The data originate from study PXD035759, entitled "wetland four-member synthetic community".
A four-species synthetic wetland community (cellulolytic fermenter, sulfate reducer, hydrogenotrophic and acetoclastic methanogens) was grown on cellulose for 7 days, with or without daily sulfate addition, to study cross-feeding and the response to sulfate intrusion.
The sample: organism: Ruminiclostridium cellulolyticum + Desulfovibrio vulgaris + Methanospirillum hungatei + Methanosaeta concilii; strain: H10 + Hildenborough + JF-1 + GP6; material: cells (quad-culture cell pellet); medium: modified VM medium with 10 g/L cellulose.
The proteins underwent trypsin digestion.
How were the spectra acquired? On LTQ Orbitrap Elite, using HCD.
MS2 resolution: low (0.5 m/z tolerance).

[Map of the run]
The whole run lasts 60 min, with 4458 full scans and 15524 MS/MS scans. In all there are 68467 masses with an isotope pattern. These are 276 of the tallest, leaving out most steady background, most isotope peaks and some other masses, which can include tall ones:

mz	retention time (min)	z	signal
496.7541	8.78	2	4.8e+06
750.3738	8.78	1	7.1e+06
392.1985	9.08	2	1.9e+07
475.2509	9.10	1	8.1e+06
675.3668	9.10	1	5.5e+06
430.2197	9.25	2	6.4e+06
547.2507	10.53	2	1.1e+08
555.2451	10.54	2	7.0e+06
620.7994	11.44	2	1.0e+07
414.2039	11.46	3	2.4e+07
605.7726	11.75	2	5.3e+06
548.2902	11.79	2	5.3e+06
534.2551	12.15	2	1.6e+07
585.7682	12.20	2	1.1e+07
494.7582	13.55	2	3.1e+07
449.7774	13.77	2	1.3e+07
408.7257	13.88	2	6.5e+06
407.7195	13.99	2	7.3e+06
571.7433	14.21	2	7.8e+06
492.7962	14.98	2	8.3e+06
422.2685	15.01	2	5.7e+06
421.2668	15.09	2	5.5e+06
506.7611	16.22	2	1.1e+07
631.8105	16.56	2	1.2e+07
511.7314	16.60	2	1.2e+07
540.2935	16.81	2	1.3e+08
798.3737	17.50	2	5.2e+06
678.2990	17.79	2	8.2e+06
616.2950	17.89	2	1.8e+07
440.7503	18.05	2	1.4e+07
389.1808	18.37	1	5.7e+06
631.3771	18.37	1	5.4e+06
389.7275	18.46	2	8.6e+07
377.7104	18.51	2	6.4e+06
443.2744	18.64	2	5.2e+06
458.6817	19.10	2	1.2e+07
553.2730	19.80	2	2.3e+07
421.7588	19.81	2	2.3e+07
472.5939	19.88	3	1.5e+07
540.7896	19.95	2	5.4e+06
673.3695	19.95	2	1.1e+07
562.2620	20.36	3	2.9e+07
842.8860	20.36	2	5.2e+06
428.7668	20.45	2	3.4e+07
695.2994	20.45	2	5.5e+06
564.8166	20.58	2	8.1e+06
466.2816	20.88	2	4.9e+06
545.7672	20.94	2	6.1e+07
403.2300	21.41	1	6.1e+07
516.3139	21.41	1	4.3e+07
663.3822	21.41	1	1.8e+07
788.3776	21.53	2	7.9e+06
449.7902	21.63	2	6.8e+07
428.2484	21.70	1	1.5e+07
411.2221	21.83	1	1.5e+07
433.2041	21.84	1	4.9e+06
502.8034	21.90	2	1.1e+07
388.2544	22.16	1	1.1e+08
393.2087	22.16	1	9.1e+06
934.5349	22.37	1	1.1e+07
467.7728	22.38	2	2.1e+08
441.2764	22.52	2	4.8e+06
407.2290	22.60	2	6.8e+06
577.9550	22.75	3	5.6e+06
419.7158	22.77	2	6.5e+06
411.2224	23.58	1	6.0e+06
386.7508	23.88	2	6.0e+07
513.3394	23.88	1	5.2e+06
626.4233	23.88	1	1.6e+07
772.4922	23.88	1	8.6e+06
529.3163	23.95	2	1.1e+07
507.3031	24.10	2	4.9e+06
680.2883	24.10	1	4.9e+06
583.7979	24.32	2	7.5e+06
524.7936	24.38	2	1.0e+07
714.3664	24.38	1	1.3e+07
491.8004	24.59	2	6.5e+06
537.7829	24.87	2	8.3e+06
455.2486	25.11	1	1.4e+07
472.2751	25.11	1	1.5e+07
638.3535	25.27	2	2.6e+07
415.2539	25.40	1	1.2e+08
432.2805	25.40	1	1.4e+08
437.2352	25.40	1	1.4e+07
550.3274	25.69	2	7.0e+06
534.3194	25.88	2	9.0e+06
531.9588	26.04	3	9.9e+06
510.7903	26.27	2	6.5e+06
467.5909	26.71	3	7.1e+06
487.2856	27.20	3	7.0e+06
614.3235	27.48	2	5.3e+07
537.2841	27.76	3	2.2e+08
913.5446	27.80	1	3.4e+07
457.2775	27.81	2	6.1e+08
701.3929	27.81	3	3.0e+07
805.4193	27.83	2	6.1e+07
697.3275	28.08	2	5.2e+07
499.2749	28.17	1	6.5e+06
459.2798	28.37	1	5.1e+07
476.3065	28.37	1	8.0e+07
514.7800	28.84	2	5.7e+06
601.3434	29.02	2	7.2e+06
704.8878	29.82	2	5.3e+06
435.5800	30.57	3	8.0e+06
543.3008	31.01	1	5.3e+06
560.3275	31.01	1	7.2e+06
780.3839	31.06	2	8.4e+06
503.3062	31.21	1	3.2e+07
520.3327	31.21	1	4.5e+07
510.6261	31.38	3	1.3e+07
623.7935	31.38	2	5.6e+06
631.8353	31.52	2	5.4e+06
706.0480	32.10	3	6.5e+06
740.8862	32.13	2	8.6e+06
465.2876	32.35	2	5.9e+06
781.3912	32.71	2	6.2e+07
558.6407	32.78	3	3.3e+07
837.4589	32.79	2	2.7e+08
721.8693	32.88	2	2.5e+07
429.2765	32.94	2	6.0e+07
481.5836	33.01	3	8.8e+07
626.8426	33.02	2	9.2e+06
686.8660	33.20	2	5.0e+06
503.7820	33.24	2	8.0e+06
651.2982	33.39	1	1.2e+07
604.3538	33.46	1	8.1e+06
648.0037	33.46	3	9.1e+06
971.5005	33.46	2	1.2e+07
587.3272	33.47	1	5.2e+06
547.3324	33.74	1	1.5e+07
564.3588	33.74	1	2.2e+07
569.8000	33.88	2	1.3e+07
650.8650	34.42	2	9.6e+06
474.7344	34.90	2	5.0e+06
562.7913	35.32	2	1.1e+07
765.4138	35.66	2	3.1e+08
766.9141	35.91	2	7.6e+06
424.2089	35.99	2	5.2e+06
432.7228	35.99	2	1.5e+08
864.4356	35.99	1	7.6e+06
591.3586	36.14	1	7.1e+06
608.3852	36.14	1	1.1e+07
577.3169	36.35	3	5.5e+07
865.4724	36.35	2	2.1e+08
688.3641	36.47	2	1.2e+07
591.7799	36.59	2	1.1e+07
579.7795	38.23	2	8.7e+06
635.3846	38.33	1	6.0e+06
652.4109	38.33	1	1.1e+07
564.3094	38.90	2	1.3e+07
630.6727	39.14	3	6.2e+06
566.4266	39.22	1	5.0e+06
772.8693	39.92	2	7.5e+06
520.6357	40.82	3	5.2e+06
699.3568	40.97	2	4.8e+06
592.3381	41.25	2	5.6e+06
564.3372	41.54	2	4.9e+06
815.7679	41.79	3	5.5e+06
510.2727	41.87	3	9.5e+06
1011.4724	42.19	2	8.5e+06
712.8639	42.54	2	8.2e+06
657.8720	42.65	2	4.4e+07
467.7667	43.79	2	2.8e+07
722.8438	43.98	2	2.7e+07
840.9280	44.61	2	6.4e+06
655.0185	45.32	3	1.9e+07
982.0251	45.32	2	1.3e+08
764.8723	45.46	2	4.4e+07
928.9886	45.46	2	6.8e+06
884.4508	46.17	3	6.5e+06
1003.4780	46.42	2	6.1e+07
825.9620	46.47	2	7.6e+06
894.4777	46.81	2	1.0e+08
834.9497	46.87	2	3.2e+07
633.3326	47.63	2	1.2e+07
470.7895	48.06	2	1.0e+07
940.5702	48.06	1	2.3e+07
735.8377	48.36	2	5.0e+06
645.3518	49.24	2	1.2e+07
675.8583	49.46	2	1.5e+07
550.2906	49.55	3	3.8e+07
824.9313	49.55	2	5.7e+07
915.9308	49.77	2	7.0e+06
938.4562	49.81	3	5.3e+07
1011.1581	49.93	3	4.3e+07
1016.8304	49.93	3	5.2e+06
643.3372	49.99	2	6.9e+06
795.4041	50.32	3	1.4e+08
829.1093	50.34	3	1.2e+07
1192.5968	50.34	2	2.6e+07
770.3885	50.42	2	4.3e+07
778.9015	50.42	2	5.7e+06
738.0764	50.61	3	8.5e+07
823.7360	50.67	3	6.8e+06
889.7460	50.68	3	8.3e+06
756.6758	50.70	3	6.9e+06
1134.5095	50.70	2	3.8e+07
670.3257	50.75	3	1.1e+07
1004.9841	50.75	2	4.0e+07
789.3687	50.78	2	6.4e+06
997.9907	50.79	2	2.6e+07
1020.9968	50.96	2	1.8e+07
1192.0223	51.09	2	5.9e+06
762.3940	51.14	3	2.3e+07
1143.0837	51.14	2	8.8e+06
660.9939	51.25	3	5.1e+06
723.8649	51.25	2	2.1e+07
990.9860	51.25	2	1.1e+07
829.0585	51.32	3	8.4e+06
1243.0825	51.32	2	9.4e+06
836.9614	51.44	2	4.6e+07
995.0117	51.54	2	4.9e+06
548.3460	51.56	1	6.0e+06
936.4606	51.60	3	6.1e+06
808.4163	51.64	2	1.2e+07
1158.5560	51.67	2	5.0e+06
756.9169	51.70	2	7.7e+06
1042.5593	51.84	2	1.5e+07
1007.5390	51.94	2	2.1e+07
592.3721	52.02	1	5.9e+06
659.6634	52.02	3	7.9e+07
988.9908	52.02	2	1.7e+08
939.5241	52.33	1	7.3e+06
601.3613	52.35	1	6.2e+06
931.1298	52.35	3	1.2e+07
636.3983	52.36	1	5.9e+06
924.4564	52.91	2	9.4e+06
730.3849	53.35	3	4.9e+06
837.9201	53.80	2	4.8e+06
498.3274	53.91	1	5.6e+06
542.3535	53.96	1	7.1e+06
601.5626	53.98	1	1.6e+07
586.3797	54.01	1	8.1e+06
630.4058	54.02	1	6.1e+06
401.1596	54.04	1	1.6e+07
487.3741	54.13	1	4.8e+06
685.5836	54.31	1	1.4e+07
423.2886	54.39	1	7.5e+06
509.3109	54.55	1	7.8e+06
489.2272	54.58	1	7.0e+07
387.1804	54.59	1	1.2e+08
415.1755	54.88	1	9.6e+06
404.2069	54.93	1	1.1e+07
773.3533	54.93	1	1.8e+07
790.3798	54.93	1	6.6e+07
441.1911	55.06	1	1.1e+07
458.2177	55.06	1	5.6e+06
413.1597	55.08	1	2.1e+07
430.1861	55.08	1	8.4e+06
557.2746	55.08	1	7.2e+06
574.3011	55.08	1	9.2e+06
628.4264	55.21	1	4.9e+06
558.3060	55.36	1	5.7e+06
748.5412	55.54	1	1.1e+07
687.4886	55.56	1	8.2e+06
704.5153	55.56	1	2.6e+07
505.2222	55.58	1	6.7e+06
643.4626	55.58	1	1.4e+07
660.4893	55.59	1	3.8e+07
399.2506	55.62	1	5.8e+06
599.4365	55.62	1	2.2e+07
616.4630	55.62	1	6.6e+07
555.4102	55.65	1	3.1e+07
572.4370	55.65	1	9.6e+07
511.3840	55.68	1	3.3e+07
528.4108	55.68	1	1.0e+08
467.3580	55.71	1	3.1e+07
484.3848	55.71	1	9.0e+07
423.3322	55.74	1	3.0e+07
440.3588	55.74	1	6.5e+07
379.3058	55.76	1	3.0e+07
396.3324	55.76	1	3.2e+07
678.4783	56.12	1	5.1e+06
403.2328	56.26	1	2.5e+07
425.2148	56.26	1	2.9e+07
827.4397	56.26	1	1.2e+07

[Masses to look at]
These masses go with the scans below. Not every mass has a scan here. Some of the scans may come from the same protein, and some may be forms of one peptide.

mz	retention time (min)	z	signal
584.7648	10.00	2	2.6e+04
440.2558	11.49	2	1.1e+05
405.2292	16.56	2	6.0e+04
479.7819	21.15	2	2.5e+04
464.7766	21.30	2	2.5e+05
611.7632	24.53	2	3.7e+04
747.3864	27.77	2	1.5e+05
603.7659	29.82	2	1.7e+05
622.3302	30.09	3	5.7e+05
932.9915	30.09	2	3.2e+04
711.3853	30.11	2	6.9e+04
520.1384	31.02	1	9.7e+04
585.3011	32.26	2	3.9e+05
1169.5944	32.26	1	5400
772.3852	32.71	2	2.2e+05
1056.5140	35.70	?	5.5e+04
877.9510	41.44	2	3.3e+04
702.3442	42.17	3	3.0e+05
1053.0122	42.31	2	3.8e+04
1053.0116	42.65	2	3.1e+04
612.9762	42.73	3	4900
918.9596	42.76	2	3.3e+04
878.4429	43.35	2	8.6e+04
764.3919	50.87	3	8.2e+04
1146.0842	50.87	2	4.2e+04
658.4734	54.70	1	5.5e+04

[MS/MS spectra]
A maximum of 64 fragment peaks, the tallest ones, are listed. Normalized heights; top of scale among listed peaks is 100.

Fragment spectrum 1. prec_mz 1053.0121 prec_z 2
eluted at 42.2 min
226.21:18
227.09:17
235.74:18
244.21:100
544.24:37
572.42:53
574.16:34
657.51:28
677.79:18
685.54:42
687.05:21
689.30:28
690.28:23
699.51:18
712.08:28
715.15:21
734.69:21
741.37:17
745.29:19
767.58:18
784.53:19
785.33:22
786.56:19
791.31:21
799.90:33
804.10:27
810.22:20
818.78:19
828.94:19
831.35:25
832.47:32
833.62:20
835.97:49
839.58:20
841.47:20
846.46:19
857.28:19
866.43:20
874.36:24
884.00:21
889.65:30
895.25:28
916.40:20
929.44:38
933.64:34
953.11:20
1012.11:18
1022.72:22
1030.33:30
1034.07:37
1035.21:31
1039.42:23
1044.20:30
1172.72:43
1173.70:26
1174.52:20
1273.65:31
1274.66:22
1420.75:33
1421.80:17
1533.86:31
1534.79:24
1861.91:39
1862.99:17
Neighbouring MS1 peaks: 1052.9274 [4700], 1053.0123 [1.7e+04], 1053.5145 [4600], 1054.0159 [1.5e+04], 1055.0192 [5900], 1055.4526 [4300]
Hits: {"LSYAHLFTPASIDDSQDPK": "99%"}
From: Phage-associated protein (Ccel_3065, B8I925)
Peak identities: y2 = 244.21; y5 = 574.16; y6 = 689.30; y11 = 1172.72; y12 = 1273.65; y13 = 1420.75; y14 = 1533.86; y14^2 = 767.58; y15^2 = 835.97; y17^2 = 953.11; b5 = 572.42; b6 = 685.54; b7 = 832.47; b8 = 933.64; b15^2 = 810.22; b17 = 1861.91; y2-H2O = 226.21; a6 = 657.51; precursor-H2O^2 = 1044.20; b7 iso1 = 833.62; y11 iso1 = 1173.70; y12 iso1 = 1274.66; y13 iso1 = 1421.80; y14 iso1 = 1534.79; b17 iso1 = 1862.99

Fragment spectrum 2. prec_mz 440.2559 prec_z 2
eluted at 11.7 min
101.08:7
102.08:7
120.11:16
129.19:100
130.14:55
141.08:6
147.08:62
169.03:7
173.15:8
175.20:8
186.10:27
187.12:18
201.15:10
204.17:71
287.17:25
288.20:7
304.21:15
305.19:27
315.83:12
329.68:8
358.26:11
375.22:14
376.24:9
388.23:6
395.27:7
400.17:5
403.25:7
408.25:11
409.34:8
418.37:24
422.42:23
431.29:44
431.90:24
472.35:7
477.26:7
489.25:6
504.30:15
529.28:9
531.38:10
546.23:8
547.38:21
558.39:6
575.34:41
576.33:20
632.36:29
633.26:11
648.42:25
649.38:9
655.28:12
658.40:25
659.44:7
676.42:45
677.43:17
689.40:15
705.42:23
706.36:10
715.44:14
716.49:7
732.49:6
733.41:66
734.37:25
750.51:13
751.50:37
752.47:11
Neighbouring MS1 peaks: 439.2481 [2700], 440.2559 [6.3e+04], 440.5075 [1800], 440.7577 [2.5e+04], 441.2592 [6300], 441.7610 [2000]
Hits: {"FRVTATGK": "99%"}
From: Large ribosomal subunit protein bL35 (rpmI, B8I168)
Peak identities: y1 = 147.08; y2 = 204.17; y3 = 305.19; y4 = 376.24; y5 = 477.26; y6 = 576.33; y7 = 732.49; b2 = 304.21; b3 = 403.25; b4 = 504.30; b5 = 575.34; b6 = 676.42; b7 = 733.41; y1-H2O = 129.19; y2-H2O = 186.10; b6-H2O = 658.40; a3 = 375.22; a5 = 547.38; a6 = 648.42; a7 = 705.42; b2-NH3 or y3-H2O = 287.17; b7-H2O or y7-NH3 = 715.44; precursor-H2O^2 = 431.29; b6 iso1 = 677.43; b7 iso1 = 734.37

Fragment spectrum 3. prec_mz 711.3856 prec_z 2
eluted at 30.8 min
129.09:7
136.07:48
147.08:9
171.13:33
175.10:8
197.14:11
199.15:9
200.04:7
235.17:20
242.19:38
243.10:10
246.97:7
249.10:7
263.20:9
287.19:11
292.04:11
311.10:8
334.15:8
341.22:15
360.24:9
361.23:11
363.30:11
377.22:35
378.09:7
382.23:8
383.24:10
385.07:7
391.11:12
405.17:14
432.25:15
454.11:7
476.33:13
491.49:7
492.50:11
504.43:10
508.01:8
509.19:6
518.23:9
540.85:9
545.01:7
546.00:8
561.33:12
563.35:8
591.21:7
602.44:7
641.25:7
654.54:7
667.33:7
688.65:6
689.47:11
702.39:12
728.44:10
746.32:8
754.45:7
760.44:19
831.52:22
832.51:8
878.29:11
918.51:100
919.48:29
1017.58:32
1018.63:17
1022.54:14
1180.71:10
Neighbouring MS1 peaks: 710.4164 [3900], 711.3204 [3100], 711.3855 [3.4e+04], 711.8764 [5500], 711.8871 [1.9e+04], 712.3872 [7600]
Hits: {"LGAYVSAAQEATIK": "99%"}
From: Large ribosomal subunit protein bL35 (rpmI, B8I168)
Peak identities: y1 = 147.08; y3 = 361.23; y4 = 432.25; y5 = 561.33; y6 = 689.47; y7 = 760.44; y8 = 831.52; y9 = 918.51; y10 = 1017.58; y11 = 1180.71; b2 = 171.13; b3 = 242.19; b4 = 405.17; b5 = 504.43; y1-H2O = 129.09; a4 = 377.22; a5 = 476.33; a6 = 563.35; precursor-H2O^2 = 702.39; Imm-Y = 136.07; y8 iso1 = 832.51; y9 iso1 = 919.48; y10 iso1 = 1018.63

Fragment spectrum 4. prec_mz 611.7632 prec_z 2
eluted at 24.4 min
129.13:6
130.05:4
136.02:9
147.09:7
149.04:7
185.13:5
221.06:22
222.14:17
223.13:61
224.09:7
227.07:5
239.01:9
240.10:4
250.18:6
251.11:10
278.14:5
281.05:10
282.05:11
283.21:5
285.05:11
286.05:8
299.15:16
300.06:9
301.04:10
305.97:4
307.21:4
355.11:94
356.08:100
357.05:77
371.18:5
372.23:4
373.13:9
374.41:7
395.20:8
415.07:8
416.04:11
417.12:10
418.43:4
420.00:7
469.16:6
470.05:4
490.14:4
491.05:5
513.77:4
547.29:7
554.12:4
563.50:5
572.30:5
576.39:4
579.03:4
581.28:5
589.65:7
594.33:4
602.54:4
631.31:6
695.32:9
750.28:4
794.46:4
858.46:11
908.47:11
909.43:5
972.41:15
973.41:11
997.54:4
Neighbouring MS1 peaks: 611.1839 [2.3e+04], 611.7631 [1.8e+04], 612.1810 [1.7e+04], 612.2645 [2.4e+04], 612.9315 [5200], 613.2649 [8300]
Hits: {"SYNYNWTM[+15.9949]K": "99%"}
From: SpoIID/LytB domain protein (Ccel_0527, B8I6L7)
Peak identities: y1 = 147.09; y3 = 395.20; y4 = 581.28; y5 = 695.32; y6 = 858.46; y7 = 972.41; b2 = 251.11; y1-H2O = 129.13; a2 = 223.13; Imm-Y = 136.02; y7 iso1 = 973.41

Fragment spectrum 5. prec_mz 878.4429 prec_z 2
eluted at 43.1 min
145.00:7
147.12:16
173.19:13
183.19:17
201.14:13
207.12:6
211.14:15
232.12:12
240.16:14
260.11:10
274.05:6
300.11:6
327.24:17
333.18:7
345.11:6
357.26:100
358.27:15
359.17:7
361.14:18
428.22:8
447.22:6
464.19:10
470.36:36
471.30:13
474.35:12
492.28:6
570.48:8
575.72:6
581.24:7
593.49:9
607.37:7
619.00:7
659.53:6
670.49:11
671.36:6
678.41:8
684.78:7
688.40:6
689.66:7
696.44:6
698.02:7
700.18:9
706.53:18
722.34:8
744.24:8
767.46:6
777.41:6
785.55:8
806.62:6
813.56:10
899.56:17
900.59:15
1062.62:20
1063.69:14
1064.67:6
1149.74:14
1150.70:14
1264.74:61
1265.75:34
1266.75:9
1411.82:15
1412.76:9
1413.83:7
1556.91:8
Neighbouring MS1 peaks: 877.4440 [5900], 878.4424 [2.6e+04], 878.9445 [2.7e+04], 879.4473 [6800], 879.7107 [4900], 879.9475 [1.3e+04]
Hits: {"LSGSFN[+0.9840]SYNDTVLPIK": "75%", "LSGSFNSYN[+0.9840]DTVLPIK": "20%"}
Too few site-determining ions to place the modification firmly.
From: SpoIID/LytB domain protein (Ccel_0527, B8I6L7)
Peak identities under the best match: y1 = 147.12; y2 = 260.11; y3 = 357.26; y4 = 470.36; y6 = 670.49; y7 = 785.55; y8 = 899.56; y9 = 1062.62; y10 = 1149.74; y11 = 1264.74; y12 = 1411.82; y12^2 = 706.53; b2 = 201.14; b4 = 345.11; b5 = 492.28; b6 = 607.37; y7-H2O = 767.46; b2-H2O = 183.19; b3-H2O = 240.16; b4-H2O = 327.24; b5-H2O = 474.35; a2 = 173.19; y3 iso1 = 358.27; y4 iso1 = 471.30; y6 iso1 = 671.36; y9 iso1 = 1063.69; y11 iso1 = 1265.75; y12 iso1 = 1412.76

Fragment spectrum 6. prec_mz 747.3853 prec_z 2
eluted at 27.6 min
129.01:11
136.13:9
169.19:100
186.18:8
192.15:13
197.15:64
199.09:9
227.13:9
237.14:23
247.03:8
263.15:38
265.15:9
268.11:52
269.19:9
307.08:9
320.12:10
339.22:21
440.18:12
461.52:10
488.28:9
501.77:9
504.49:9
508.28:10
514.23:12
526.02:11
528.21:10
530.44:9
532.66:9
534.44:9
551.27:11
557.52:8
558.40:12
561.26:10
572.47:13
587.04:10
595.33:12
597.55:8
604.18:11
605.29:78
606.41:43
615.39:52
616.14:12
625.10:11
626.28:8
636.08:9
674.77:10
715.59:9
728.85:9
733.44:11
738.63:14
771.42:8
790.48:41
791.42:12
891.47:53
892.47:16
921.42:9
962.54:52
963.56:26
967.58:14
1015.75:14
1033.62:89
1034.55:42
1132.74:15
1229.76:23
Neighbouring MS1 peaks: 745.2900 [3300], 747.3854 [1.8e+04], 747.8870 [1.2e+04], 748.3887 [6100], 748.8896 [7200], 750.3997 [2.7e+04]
Hits: {"YTPVAATGKPTSGPF": "99%"}
From: SpoIID/LytB domain protein (Ccel_0527, B8I6L7)
Peak identities: y2 = 263.15; y3 = 320.12; y5 = 508.28; y6 = 605.29; y7 = 733.44; y8 = 790.48; y9 = 891.47; y10 = 962.54; y11 = 1033.62; y12 = 1132.74; y13 = 1229.76; y13^2 = 615.39; b2 = 265.15; b5-H2O = 514.23; a2 = 237.14; precursor-H2O^2 = 738.63; y8 iso1 = 791.42; y9 iso1 = 892.47; y10 iso1 = 963.56; y11 iso1 = 1034.55

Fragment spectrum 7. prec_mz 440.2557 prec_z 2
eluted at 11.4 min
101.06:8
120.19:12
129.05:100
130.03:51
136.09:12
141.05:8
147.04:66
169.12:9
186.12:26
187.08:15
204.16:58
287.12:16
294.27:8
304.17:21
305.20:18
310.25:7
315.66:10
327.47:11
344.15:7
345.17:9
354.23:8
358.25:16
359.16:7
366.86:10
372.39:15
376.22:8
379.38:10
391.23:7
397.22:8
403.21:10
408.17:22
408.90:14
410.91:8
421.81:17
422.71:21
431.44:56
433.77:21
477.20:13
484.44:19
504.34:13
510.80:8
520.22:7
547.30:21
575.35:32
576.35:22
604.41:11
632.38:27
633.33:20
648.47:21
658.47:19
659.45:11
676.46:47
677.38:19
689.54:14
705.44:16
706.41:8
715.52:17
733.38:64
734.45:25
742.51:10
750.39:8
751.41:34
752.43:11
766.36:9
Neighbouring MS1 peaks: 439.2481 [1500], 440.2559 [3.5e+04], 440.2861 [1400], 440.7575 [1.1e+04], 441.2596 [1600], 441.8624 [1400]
Same precursor as scan 2 and at about the same time. Shared peaks include that scan's b6, b7, y1, y2, y3, y4, y5 and y6.
Hits: {"FRVTATGK": "98%"}
From: Large ribosomal subunit protein bL35 (rpmI, B8I168)
Peak identities: y1 = 147.04; y2 = 204.16; y3 = 305.20; y4 = 376.22; y5 = 477.20; y6 = 576.35; y7^2 = 366.86; b2 = 304.17; b3 = 403.21; b4 = 504.34; b5 = 575.35; b6 = 676.46; b7 = 733.38; y1-H2O = 129.05; y2-H2O = 186.12; b2-NH3 = 287.12; b6-H2O = 658.47; a7 = 705.44; precursor-H2O^2 = 431.44; b6-H2O iso1 = 659.45; b6 iso1 = 677.38; b7 iso1 = 734.45

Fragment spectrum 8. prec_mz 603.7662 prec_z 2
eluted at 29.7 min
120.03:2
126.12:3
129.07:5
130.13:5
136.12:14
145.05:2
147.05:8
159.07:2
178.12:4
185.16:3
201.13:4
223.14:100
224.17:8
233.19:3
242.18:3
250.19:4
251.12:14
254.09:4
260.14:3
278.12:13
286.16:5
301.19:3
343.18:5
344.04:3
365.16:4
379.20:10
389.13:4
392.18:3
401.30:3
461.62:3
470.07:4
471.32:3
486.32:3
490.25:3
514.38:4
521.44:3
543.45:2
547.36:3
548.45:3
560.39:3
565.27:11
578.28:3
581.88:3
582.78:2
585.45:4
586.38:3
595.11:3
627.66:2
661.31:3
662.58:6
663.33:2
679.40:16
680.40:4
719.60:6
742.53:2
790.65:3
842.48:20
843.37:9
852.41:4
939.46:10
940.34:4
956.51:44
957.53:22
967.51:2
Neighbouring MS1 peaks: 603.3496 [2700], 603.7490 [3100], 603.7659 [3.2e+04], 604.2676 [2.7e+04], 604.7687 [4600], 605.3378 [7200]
Relative to scan 4, the neutral mass is about 15.99 Da lighter. Shared peaks include that scan's b2 and y1. Shifted by that mass: scan 4's y3 to 379.20, y4 to 565.27, y5 to 679.40, y6 to 842.48, y7 to 956.51.
Hits: {"SYNYNWTMK": "99%"}
From: SpoIID/LytB domain protein (Ccel_0527, B8I6L7)
Peak identities: y1 = 147.05; y2 = 278.12; y3 = 379.20; y4 = 565.27; y5 = 679.40; y6 = 842.48; y7 = 956.51; b2 = 251.12; b3 = 365.16; y1-H2O = 129.07; y2-H2O = 260.14; y4-H2O = 547.36; y5-H2O = 661.31; y7-NH3 = 939.46; b2-H2O = 233.19; a2 = 223.14; Imm-Y = 136.12; Imm-W = 159.07; y5 iso1 = 680.40; y6 iso1 = 843.37; y7-NH3 iso1 = 940.34; y7 iso1 = 957.53

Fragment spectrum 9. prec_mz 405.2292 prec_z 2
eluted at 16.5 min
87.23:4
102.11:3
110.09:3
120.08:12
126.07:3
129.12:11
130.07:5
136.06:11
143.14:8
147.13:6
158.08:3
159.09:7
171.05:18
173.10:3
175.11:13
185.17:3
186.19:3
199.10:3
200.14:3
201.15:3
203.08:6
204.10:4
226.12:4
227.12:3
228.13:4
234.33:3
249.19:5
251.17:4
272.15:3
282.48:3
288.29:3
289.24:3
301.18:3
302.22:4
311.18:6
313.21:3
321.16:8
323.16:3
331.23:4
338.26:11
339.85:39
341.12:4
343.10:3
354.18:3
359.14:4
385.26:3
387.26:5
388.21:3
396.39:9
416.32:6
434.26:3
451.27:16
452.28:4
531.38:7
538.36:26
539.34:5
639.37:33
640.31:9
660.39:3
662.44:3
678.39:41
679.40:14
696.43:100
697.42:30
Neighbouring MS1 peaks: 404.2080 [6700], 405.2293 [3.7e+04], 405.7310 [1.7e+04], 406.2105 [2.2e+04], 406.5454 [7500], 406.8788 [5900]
Hits: {"IGTSLYR": "99%"}
From: SpoIID/LytB domain protein (Ccel_0527, B8I6L7)
Peak identities: y1 = 175.11; y2 = 338.26; y3 = 451.27; y4 = 538.36; y5 = 639.37; y6 = 696.43; b2 = 171.05; b3 = 272.15; b4 = 359.14; y1-NH3 = 158.08; y2-NH3 = 321.16; y3-NH3 = 434.26; y6-H2O = 678.39; y6-H2O^2 = 339.85; b4-H2O = 341.12; a2 = 143.14; a4 = 331.23; precursor-H2O^2 = 396.39; Imm-Y = 136.06; y3 iso1 = 452.28; y4 iso1 = 539.34; y5 iso1 = 640.31; y6 iso1 = 697.42

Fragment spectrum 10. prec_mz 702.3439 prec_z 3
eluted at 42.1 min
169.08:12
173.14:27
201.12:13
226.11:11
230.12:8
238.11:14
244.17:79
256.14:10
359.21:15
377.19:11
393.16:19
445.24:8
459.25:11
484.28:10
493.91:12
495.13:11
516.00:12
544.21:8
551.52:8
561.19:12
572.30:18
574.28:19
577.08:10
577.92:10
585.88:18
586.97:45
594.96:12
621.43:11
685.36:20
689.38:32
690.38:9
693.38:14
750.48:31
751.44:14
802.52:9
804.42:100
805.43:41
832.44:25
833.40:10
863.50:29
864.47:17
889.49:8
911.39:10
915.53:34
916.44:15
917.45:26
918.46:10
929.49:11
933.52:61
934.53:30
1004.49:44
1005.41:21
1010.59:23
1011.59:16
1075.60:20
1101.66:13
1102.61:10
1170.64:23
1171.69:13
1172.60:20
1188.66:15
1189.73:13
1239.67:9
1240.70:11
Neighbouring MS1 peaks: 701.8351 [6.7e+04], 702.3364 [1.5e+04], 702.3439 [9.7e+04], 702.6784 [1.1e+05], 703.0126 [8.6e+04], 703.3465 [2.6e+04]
The same neutral mass as scan 1, at another charge and at about the same time. Shared peaks include that scan's b5, b6, b7, b8, y2, y5, y6 and y11.
Hits: {"LSYAHLFTPASIDDSQDPK": "99%"}
From: Phage-associated protein (Ccel_3065, B8I925)
Peak identities: y2 = 244.17; y3 = 359.21; y5 = 574.28; y6 = 689.38; y7 = 804.42; y8 = 917.45; y8^2 = 459.25; y9 = 1004.49; y10 = 1075.60; y11 = 1172.60; y11^2 = 586.97; b2 = 201.12; b5 = 572.30; b6 = 685.36; b7 = 832.44; b8 = 933.52; b9^2 = 516.00; b10 = 1101.66; b10^2 = 551.52; b11 = 1188.66; b11^2 = 594.96; y9-H2O^2 = 493.91; b8-H2O = 915.53; b11-H2O = 1170.64; b11-H2O^2 = 585.88; a2 = 173.14; y6 iso1 = 690.38; y7 iso1 = 805.43; b7 iso1 = 833.40; b8-H2O iso1 = 916.44; y8 iso1 = 918.46; b8 iso1 = 934.53; y9 iso1 = 1005.41; b10 iso1 = 1102.61; b11-H2O iso1 = 1171.69; b11 iso1 = 1189.73

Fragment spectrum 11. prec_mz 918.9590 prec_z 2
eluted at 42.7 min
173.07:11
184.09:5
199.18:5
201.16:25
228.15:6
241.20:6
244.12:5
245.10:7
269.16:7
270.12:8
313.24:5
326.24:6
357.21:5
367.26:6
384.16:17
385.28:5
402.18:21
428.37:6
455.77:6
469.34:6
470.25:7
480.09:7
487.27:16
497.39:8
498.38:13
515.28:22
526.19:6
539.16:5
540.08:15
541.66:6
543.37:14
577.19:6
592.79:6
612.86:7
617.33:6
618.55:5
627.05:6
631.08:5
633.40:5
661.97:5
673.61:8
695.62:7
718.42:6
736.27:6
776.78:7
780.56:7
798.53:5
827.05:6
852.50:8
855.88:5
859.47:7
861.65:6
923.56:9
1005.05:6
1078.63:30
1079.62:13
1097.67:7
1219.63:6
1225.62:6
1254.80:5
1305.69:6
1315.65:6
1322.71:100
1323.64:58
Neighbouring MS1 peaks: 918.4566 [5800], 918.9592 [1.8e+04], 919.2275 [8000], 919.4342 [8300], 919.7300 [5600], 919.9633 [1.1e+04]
Hits: {"SLSNIPFPETENYVAR": "90%"}
From: Lytic transglycosylase catalytic (Ccel_2073, B8I3Y5)
Peak identities: y7 = 852.50; y9 = 1078.63; y9^2 = 540.08; y10 = 1225.62; y11 = 1322.71; y11^2 = 661.97; y12^2 = 718.42; b2 = 201.16; b4 = 402.18; b5 = 515.28; y2-H2O = 228.15; y11-NH3 = 1305.69; b3-H2O = 270.12; b4-H2O = 384.16; b5-H2O = 497.39; b5-NH3 = 498.38; a2 = 173.07; a5 = 487.27; y9 iso1 = 1079.62; y11 iso1 = 1323.64

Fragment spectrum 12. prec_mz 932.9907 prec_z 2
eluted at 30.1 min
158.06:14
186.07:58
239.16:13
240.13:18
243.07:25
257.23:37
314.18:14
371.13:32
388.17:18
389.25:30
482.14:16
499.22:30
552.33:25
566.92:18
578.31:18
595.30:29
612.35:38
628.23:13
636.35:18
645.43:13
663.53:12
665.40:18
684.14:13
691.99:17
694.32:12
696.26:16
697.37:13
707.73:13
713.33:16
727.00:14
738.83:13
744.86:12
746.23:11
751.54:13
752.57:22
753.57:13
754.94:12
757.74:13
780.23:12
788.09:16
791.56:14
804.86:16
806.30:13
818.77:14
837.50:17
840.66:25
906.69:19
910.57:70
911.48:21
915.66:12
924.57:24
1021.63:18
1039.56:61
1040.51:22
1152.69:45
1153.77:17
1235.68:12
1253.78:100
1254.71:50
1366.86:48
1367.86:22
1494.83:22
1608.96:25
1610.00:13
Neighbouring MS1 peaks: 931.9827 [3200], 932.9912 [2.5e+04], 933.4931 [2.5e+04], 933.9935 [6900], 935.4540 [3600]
Hits: {"NAANQLTIEGTSLYNKK": "99%"}
From: Tetratricopeptide TPR_2 (Ccel_1448, B8I1X6)
Peak identities: y3 = 389.25; y4 = 552.33; y5 = 665.40; y6 = 752.57; y8 = 910.57; y9 = 1039.56; y10 = 1152.69; y11 = 1253.78; y12 = 1366.86; y12^2 = 684.14; y13 = 1494.83; y14 = 1608.96; y15^2 = 840.66; b2 = 186.07; b4 = 371.13; b5 = 499.22; b6 = 612.35; b7 = 713.33; y11-H2O = 1235.68; b3-H2O = 239.16; b3-NH3 = 240.13; b5-NH3 = 482.14; b6-NH3 = 595.30; a2 = 158.06; b3 or y2-H2O = 257.23; y6 iso1 = 753.57; y8 iso1 = 911.48; y9 iso1 = 1040.51; y10 iso1 = 1153.77; y11 iso1 = 1254.71; y12 iso1 = 1367.86; y14 iso1 = 1610.00

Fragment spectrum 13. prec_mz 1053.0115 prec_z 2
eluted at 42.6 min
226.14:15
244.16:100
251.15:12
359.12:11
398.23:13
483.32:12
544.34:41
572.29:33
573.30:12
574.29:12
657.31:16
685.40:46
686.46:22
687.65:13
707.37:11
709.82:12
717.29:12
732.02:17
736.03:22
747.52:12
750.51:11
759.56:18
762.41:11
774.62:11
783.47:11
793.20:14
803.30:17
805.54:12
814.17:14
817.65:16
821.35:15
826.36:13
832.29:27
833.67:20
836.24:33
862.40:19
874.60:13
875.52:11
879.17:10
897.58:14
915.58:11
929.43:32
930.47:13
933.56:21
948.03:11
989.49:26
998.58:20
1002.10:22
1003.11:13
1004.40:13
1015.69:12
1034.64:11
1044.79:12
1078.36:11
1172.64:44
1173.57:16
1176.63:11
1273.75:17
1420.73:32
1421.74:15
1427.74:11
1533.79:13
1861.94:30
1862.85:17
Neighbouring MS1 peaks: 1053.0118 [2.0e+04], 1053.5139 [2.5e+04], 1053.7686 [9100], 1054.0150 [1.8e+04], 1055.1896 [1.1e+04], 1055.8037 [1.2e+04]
The same precursor as scan 1 and at about the same time. Shared peaks include scan 1's b8, b17, y2, y11, y12, y13, y14 and y15^2.
Hits: {"LSYAHLFTPASIDDSQDPK": "99%"}
From: Phage-associated protein (Ccel_3065, B8I925)
Peak identities: y2 = 244.16; y3 = 359.12; y9 = 1004.40; y11 = 1172.64; y12 = 1273.75; y13 = 1420.73; y14 = 1533.79; y15^2 = 836.24; b5 = 572.29; b6 = 685.40; b8 = 933.56; b17 = 1861.94; y2-H2O = 226.14; b8-H2O = 915.58; a5 = 544.34; b5 iso1 = 573.30; b6 iso1 = 686.46; y11 iso1 = 1173.57; y13 iso1 = 1421.74; b17 iso1 = 1862.85

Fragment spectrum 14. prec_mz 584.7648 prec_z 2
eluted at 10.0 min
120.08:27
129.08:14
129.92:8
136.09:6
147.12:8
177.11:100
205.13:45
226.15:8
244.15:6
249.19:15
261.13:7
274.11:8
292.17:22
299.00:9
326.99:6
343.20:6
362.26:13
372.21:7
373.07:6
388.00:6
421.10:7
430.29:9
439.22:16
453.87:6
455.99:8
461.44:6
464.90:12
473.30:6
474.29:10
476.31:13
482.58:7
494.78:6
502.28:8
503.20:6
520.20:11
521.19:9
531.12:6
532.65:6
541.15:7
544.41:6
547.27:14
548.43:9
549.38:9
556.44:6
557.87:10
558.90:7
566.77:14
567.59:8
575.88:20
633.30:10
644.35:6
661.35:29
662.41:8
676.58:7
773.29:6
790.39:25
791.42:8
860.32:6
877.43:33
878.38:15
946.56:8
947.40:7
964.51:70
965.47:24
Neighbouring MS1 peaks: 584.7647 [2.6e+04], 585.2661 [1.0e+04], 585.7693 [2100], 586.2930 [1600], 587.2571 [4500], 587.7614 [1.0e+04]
Hits: {"GFSSENANTNK": "99%"}
From: SpoIID/LytB domain protein (Ccel_0527, B8I6L7)
Peak identities: y1 = 147.12; y2 = 261.13; y3 = 362.26; y4 = 476.31; y5 = 547.27; y6 = 661.35; y7 = 790.39; y8 = 877.43; y8^2 = 439.22; y9 = 964.51; y10^2 = 556.44; b2 = 205.13; b3 = 292.17; y1-H2O = 129.08; y2-NH3 = 244.15; y6-NH3 = 644.35; y7-NH3 = 773.29; y8-NH3 = 860.32; b3-H2O = 274.11; a2 = 177.11; precursor-H2O^2 = 575.88; Imm-F = 120.08; y6 iso1 = 662.41; y7 iso1 = 791.42; y8 iso1 = 878.38; y9 iso1 = 965.47

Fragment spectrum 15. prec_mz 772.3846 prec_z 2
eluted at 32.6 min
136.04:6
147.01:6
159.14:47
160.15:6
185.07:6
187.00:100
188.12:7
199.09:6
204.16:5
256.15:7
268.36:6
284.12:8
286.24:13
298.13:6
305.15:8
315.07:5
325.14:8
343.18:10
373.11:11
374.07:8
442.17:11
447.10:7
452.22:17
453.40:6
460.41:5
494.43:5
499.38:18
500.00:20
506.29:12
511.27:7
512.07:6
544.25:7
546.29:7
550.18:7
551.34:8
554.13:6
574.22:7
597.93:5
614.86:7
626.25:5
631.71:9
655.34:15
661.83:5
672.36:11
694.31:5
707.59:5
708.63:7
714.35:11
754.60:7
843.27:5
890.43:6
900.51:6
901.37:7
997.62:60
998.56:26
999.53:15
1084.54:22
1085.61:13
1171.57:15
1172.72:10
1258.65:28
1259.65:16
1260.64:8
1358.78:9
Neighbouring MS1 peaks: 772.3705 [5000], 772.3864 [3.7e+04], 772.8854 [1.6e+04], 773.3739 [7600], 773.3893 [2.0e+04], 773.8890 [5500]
Hits: {"SVVSSSPGEYVFTGK": "99%"}
From: SpoIID/LytB domain protein (Ccel_0527, B8I6L7)
Peak identities: y1 = 147.01; y2 = 204.16; y3 = 305.15; y4 = 452.22; y5 = 551.34; y6 = 714.35; y8 = 900.51; y9 = 997.62; y9^2 = 499.38; y10 = 1084.54; y11 = 1171.57; y12 = 1258.65; b2 = 187.00; b3 = 286.24; b4 = 373.11; b5-H2O = 442.17; b7-H2O = 626.25; a2 = 159.14; Imm-Y = 136.04; y4 iso1 = 453.40; y9 iso1 = 998.56; y10 iso1 = 1085.61; y11 iso1 = 1172.72; y12 iso1 = 1259.65

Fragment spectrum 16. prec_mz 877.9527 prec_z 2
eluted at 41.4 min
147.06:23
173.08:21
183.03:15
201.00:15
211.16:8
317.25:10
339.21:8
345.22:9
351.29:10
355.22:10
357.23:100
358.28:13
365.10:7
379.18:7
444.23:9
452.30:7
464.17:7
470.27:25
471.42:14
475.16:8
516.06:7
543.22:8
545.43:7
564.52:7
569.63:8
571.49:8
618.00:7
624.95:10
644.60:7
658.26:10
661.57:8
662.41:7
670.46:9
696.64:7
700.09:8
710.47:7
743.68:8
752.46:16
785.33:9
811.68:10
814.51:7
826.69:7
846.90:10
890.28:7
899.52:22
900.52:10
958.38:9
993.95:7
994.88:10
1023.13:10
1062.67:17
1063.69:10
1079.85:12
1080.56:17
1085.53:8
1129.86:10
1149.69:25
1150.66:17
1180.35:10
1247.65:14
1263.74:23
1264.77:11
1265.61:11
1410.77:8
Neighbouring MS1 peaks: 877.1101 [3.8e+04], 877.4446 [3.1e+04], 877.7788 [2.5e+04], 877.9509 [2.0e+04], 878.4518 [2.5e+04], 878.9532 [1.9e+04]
Hits: {"LSGSFNSYNDTVLPIK": "99%"}
From: SpoIID/LytB domain protein (Ccel_0527, B8I6L7)
Peak identities: y1 = 147.06; y3 = 357.23; y4 = 470.27; y5 = 569.63; y6 = 670.46; y7 = 785.33; y8 = 899.52; y9 = 1062.67; y10 = 1149.69; y11 = 1263.74; y12 = 1410.77; b2 = 201.00; b4 = 345.22; b10 = 1085.53; y3-H2O = 339.21; y4-H2O = 452.30; b2-H2O = 183.03; a2 = 173.08; a4 = 317.25; a5 = 464.17; y3 iso1 = 358.28; y8 iso1 = 900.52; y9 iso1 = 1063.69; y10 iso1 = 1150.66; y11 iso1 = 1264.77

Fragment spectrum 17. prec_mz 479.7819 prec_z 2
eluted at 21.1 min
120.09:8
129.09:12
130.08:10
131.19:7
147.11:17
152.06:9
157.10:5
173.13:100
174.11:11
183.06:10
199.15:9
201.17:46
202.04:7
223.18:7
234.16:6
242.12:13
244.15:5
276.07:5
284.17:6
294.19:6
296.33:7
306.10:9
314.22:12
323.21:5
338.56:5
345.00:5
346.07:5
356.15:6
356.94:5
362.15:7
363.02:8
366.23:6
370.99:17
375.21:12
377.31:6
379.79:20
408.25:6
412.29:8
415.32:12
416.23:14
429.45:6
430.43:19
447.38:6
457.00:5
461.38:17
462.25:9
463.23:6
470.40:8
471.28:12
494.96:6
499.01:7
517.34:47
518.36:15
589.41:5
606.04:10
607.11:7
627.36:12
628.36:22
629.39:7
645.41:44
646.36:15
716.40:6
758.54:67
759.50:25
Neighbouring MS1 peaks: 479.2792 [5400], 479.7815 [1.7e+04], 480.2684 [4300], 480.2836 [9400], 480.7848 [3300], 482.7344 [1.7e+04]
Hits: {"EAIQKLEK": "90%"}
From: Tetratricopeptide TPR_2 (Ccel_1448, B8I1X6)
Peak identities: y1 = 147.11; y2 = 276.07; y4 = 517.34; y5 = 645.41; y5^2 = 323.21; y6 = 758.54; y6^2 = 379.79; y7^2 = 415.32; b2 = 201.17; b3 = 314.22; y1-H2O = 129.09; y5-H2O = 627.36; y5-NH3 = 628.36; b2-H2O = 183.06; b3-H2O = 296.33; a2 = 173.13; y4 iso1 = 518.36; y5-NH3 iso1 = 629.39; y5 iso1 = 646.36; y6 iso1 = 759.50

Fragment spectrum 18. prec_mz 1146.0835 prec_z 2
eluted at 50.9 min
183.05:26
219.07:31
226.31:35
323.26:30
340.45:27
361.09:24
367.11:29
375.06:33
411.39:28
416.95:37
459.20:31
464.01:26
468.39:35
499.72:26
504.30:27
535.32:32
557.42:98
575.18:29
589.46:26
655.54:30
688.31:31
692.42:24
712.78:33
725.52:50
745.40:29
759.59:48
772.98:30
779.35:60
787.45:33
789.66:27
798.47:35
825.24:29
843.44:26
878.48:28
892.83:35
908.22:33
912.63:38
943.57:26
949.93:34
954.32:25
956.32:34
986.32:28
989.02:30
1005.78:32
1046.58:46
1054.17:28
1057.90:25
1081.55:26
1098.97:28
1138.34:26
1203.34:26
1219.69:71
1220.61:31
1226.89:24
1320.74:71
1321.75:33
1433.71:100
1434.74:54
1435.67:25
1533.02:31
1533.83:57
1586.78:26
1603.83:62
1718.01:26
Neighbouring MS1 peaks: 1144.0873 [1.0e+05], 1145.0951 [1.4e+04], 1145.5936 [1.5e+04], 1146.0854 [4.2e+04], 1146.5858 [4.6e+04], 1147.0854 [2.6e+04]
Hits: {"AM[+15.9949]LQDIAVLTGGQVVSEDMGIK": "90%"}
From: Chaperonin GroEL (groEL, Q72AL6, Nitratidesulfovibrio vulgaris)
Peak identities: y6 = 692.42; y7 = 779.35; y8 = 878.48; y12 = 1219.69; y13 = 1320.74; y14 = 1433.71; y15 = 1533.02; y16 = 1603.83; b2 = 219.07; b5 = 575.18; b6 = 688.31; b7 = 759.59; y16-NH3 = 1586.78; b5-H2O = 557.42; a9 = 943.57; y12 iso1 = 1220.61; y13 iso1 = 1321.75; y14 iso1 = 1434.74

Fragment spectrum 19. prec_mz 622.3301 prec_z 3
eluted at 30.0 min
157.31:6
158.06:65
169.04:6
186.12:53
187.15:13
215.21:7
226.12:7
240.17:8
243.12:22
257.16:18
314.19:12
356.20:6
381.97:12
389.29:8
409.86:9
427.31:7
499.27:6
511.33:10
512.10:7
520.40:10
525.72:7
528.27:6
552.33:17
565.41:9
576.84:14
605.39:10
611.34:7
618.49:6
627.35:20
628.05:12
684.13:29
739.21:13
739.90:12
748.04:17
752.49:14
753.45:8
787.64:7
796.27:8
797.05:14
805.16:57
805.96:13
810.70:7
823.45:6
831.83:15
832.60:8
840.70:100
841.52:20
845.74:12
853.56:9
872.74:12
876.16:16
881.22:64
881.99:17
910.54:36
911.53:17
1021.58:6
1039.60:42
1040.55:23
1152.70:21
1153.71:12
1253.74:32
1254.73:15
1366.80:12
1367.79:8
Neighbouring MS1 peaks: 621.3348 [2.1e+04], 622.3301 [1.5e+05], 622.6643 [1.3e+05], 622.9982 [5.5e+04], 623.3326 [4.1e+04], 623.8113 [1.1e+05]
The same neutral mass as scan 12, in a different charge state and at about the same time. The peaks in common include scan 12's y6, y8, y9, y10, y11, y12, y12^2 and y15^2.
Hits: {"NAANQLTIEGTSLYNKK": "99%"}
From: Tetratricopeptide TPR_2 (Ccel_1448, B8I1X6)
Peak identities: y3 = 389.29; y4 = 552.33; y6 = 752.49; y7 = 853.56; y7^2 = 427.31; y8 = 910.54; y9 = 1039.60; y9^2 = 520.40; y10 = 1152.70; y10^2 = 576.84; y11 = 1253.74; y11^2 = 627.35; y12 = 1366.80; y12^2 = 684.13; y13^2 = 748.04; y14^2 = 805.16; y15^2 = 840.70; y16^2 = 876.16; b2 = 186.12; b3 = 257.16; b5 = 499.27; y9-H2O = 1021.58; y9-H2O^2 = 511.33; y11-H2O^2 = 618.49; b2-NH3 = 169.04; b3-NH3 = 240.17; a2 = 158.06; b14^2 or y13-H2O^2 = 739.21; b15^2 or y14-H2O^2 = 796.27; y6 iso1 = 753.45; y8 iso1 = 911.53; y9 iso1 = 1040.55; y10 iso1 = 1153.71; y11 iso1 = 1254.73; y12 iso1 = 1367.79

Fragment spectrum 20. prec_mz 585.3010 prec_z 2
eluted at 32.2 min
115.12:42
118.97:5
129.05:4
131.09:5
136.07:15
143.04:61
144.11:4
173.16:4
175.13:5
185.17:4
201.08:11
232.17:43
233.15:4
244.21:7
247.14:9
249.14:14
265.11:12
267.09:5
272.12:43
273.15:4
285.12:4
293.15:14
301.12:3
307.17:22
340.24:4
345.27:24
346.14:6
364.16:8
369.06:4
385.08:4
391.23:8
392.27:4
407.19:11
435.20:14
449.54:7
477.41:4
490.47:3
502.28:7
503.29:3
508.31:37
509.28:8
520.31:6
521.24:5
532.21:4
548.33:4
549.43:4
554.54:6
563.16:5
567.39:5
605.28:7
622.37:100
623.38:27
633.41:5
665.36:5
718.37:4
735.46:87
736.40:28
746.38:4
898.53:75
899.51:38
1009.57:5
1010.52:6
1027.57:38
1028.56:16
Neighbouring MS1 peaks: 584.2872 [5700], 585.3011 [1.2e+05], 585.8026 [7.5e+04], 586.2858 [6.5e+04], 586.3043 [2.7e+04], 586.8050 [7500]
Hits: {"AAEYLNYIGR": "99%"}
From: Tetratricopeptide TPR_2 (Ccel_1448, B8I1X6)
Peak identities: y1 = 175.13; y2 = 232.17; y3 = 345.27; y4 = 508.31; y5 = 622.37; y6 = 735.46; y7 = 898.53; y8 = 1027.57; b2 = 143.04; b3 = 272.12; b4 = 435.20; b5 = 548.33; y5-NH3 = 605.28; y6-NH3 = 718.37; y8-H2O = 1009.57; y8-NH3 = 1010.52; a2 = 115.12; a3 = 244.21; a4 = 407.19; a5 = 520.31; Imm-Y = 136.07; y4 iso1 = 509.28; y5 iso1 = 623.38; y6 iso1 = 736.40; y7 iso1 = 899.51; y8 iso1 = 1028.56

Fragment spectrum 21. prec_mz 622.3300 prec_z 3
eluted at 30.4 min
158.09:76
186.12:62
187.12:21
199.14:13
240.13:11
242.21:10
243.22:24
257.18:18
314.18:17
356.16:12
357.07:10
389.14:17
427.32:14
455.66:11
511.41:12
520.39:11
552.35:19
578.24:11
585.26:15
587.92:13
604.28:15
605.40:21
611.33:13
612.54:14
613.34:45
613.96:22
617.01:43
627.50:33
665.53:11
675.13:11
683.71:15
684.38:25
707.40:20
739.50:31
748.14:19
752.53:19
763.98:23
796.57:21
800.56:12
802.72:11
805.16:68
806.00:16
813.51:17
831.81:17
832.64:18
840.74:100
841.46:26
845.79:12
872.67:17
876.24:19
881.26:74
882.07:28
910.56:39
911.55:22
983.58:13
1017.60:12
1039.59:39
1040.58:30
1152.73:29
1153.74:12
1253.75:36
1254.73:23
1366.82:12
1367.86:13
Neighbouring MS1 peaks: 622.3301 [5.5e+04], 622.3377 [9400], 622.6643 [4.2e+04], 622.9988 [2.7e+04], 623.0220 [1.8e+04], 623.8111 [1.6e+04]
Same precursor as scan 19 and at about the same time. Recurring here: that scan's y11, y11^2, y12, y12^2, y13^2, y14^2, y15^2 and y16^2.
Hits: {"NAANQLTIEGTSLYNKK": "99%"}
From: Tetratricopeptide TPR_2 (Ccel_1448, B8I1X6)
Peak identities: y4 = 552.35; y5 = 665.53; y6 = 752.53; y7^2 = 427.32; y8 = 910.56; y9 = 1039.59; y9^2 = 520.39; y10 = 1152.73; y11 = 1253.75; y11^2 = 627.50; y12 = 1366.82; y12^2 = 684.38; y13^2 = 748.14; y14^2 = 805.16; y15^2 = 840.74; y16^2 = 876.24; b2 = 186.12; b3 = 257.18; y9-H2O^2 = 511.41; y12-H2O^2 = 675.13; b3-NH3 = 240.13; a2 = 158.09; y8 iso1 = 911.55; y9 iso1 = 1040.58; y10 iso1 = 1153.74; y11 iso1 = 1254.73; y12 iso1 = 1367.86

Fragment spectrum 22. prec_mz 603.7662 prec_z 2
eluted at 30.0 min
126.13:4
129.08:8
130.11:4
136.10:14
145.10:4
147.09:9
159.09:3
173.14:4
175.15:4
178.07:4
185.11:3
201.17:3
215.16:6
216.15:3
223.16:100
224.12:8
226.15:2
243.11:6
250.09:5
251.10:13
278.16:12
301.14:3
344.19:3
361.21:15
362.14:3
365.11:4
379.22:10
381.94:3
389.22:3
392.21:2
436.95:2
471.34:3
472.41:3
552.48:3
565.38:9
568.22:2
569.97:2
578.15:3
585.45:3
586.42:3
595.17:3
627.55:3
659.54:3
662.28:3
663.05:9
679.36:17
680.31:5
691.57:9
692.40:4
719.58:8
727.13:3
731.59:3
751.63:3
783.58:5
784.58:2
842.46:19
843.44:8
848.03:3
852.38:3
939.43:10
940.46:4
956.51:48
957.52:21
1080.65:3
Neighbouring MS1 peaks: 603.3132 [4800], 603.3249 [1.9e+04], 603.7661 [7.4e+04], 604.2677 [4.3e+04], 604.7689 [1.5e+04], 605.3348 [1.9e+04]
The same precursor as scan 8 and at about the same time. The peaks in common include scan 8's b3, y1, y2, y3, y4, y5, y6 and y7.
Hits: {"SYNYNWTMK": "99%"}
From: SpoIID/LytB domain protein (Ccel_0527, B8I6L7)
Peak identities: y1 = 147.09; y2 = 278.16; y3 = 379.22; y4 = 565.38; y5 = 679.36; y6 = 842.46; y7 = 956.51; b2 = 251.10; b3 = 365.11; y1-H2O = 129.08; y3-H2O = 361.21; y5-NH3 = 662.28; y7-NH3 = 939.43; a2 = 223.16; Imm-Y = 136.10; Imm-W = 159.09; y5 iso1 = 680.31; y6 iso1 = 843.44; y7-NH3 iso1 = 940.46; y7 iso1 = 957.52

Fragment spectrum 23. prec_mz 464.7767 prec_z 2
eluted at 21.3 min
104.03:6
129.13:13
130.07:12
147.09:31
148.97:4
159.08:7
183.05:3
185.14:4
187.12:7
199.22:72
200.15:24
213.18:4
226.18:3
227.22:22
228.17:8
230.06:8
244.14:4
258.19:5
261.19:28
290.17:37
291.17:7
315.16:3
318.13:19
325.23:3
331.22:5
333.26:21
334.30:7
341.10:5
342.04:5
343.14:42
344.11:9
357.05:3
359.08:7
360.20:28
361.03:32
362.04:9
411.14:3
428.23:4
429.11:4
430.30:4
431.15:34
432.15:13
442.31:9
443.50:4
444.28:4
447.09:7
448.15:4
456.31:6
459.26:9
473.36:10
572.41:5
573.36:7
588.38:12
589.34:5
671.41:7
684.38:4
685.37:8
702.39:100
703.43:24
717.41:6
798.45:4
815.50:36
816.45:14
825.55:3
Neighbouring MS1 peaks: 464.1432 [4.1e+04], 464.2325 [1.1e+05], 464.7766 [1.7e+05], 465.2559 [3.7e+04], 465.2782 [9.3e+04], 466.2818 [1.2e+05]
Hits: {"ILNDIVNK": "99%"}
From: Orn/DAP/Arg decarboxylase 2 (Ccel_2511, B8I674)
Peak identities: y1 = 147.09; y2 = 261.19; y3 = 360.20; y4 = 473.36; y5 = 588.38; y6 = 702.39; y7 = 815.50; b2 = 227.22; y1-H2O = 129.13; y2-NH3 = 244.14; y6-H2O = 684.38; y6-NH3 = 685.37; y7-NH3 = 798.45; a2 = 199.22; a4 = 428.23; y5 iso1 = 589.34; y6 iso1 = 703.43; y7 iso1 = 816.45

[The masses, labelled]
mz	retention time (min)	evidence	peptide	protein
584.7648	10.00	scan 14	GFSSENANTNK	SpoIID/LytB domain protein (B8I6L7)
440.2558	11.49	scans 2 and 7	FRVTATGK	rpmI
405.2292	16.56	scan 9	IGTSLYR	SpoIID/LytB domain protein (B8I6L7)
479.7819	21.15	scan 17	EAIQKLEK	Tetratricopeptide TPR_2 (B8I1X6)
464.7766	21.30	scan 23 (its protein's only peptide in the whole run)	ILNDIVNK	Orn/DAP/Arg decarboxylase 2 (B8I674) (rests on one peptide)
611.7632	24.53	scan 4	SYNYNWTM[+15.9949]K	SpoIID/LytB domain protein (B8I6L7)
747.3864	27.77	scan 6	YTPVAATGKPTSGPF	SpoIID/LytB domain protein (B8I6L7)
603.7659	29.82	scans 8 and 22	SYNYNWTMK	SpoIID/LytB domain protein (B8I6L7)
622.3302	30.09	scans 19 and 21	NAANQLTIEGTSLYNKK	Tetratricopeptide TPR_2 (B8I1X6)
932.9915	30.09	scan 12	NAANQLTIEGTSLYNKK	Tetratricopeptide TPR_2 (B8I1X6)
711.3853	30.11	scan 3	LGAYVSAAQEATIK	rpmI
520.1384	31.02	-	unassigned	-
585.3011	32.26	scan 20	AAEYLNYIGR	Tetratricopeptide TPR_2 (B8I1X6)
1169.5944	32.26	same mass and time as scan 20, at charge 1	AAEYLNYIGR	Tetratricopeptide TPR_2 (B8I1X6)
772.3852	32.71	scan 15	SVVSSSPGEYVFTGK	SpoIID/LytB domain protein (B8I6L7)
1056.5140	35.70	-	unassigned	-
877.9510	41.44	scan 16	LSGSFNSYNDTVLPIK	SpoIID/LytB domain protein (B8I6L7)
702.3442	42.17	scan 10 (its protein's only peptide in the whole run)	LSYAHLFTPASIDDSQDPK	Phage-associated protein (B8I925) (rests on one peptide)
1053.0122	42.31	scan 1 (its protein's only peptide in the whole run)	LSYAHLFTPASIDDSQDPK	Phage-associated protein (B8I925) (rests on one peptide)
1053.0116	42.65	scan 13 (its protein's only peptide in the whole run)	LSYAHLFTPASIDDSQDPK	Phage-associated protein (B8I925) (rests on one peptide)
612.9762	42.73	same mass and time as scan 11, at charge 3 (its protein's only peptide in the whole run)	SLSNIPFPETENYVAR	Lytic transglycosylase catalytic (B8I3Y5) (rests on one peptide)
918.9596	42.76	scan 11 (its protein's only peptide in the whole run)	SLSNIPFPETENYVAR	Lytic transglycosylase catalytic (B8I3Y5) (rests on one peptide)
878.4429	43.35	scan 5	LSGSFN[+0.9840]SYNDTVLPIK (site uncertain)	SpoIID/LytB domain protein (B8I6L7)
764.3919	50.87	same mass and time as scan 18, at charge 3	AM[+15.9949]LQDIAVLTGGQVVSEDMGIK	groEL
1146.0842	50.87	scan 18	AM[+15.9949]LQDIAVLTGGQVVSEDMGIK	groEL
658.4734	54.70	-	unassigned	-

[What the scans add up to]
- Scans 2, 3 and 7: 2 peptides of Large ribosomal subunit protein bL35 (rpmI, B8I168). These scans cover residues 14-21 and 46-59 of its 65 residues.
- Scans 4, 5, 6, 8, 9, 14, 15, 16 and 22: 6 peptides of SpoIID/LytB domain protein (Ccel_0527, B8I6L7). These scans cover residues 94-108, 112-127, 219-225, 303-313, 368-376 and 492-506 of its 546 residues.
- Scans 12, 17, 19, 20 and 21: 3 peptides of Tetratricopeptide TPR_2 (Ccel_1448, B8I1X6). These scans cover residues 101-110, 288-304 and 308-315 of its 374 residues.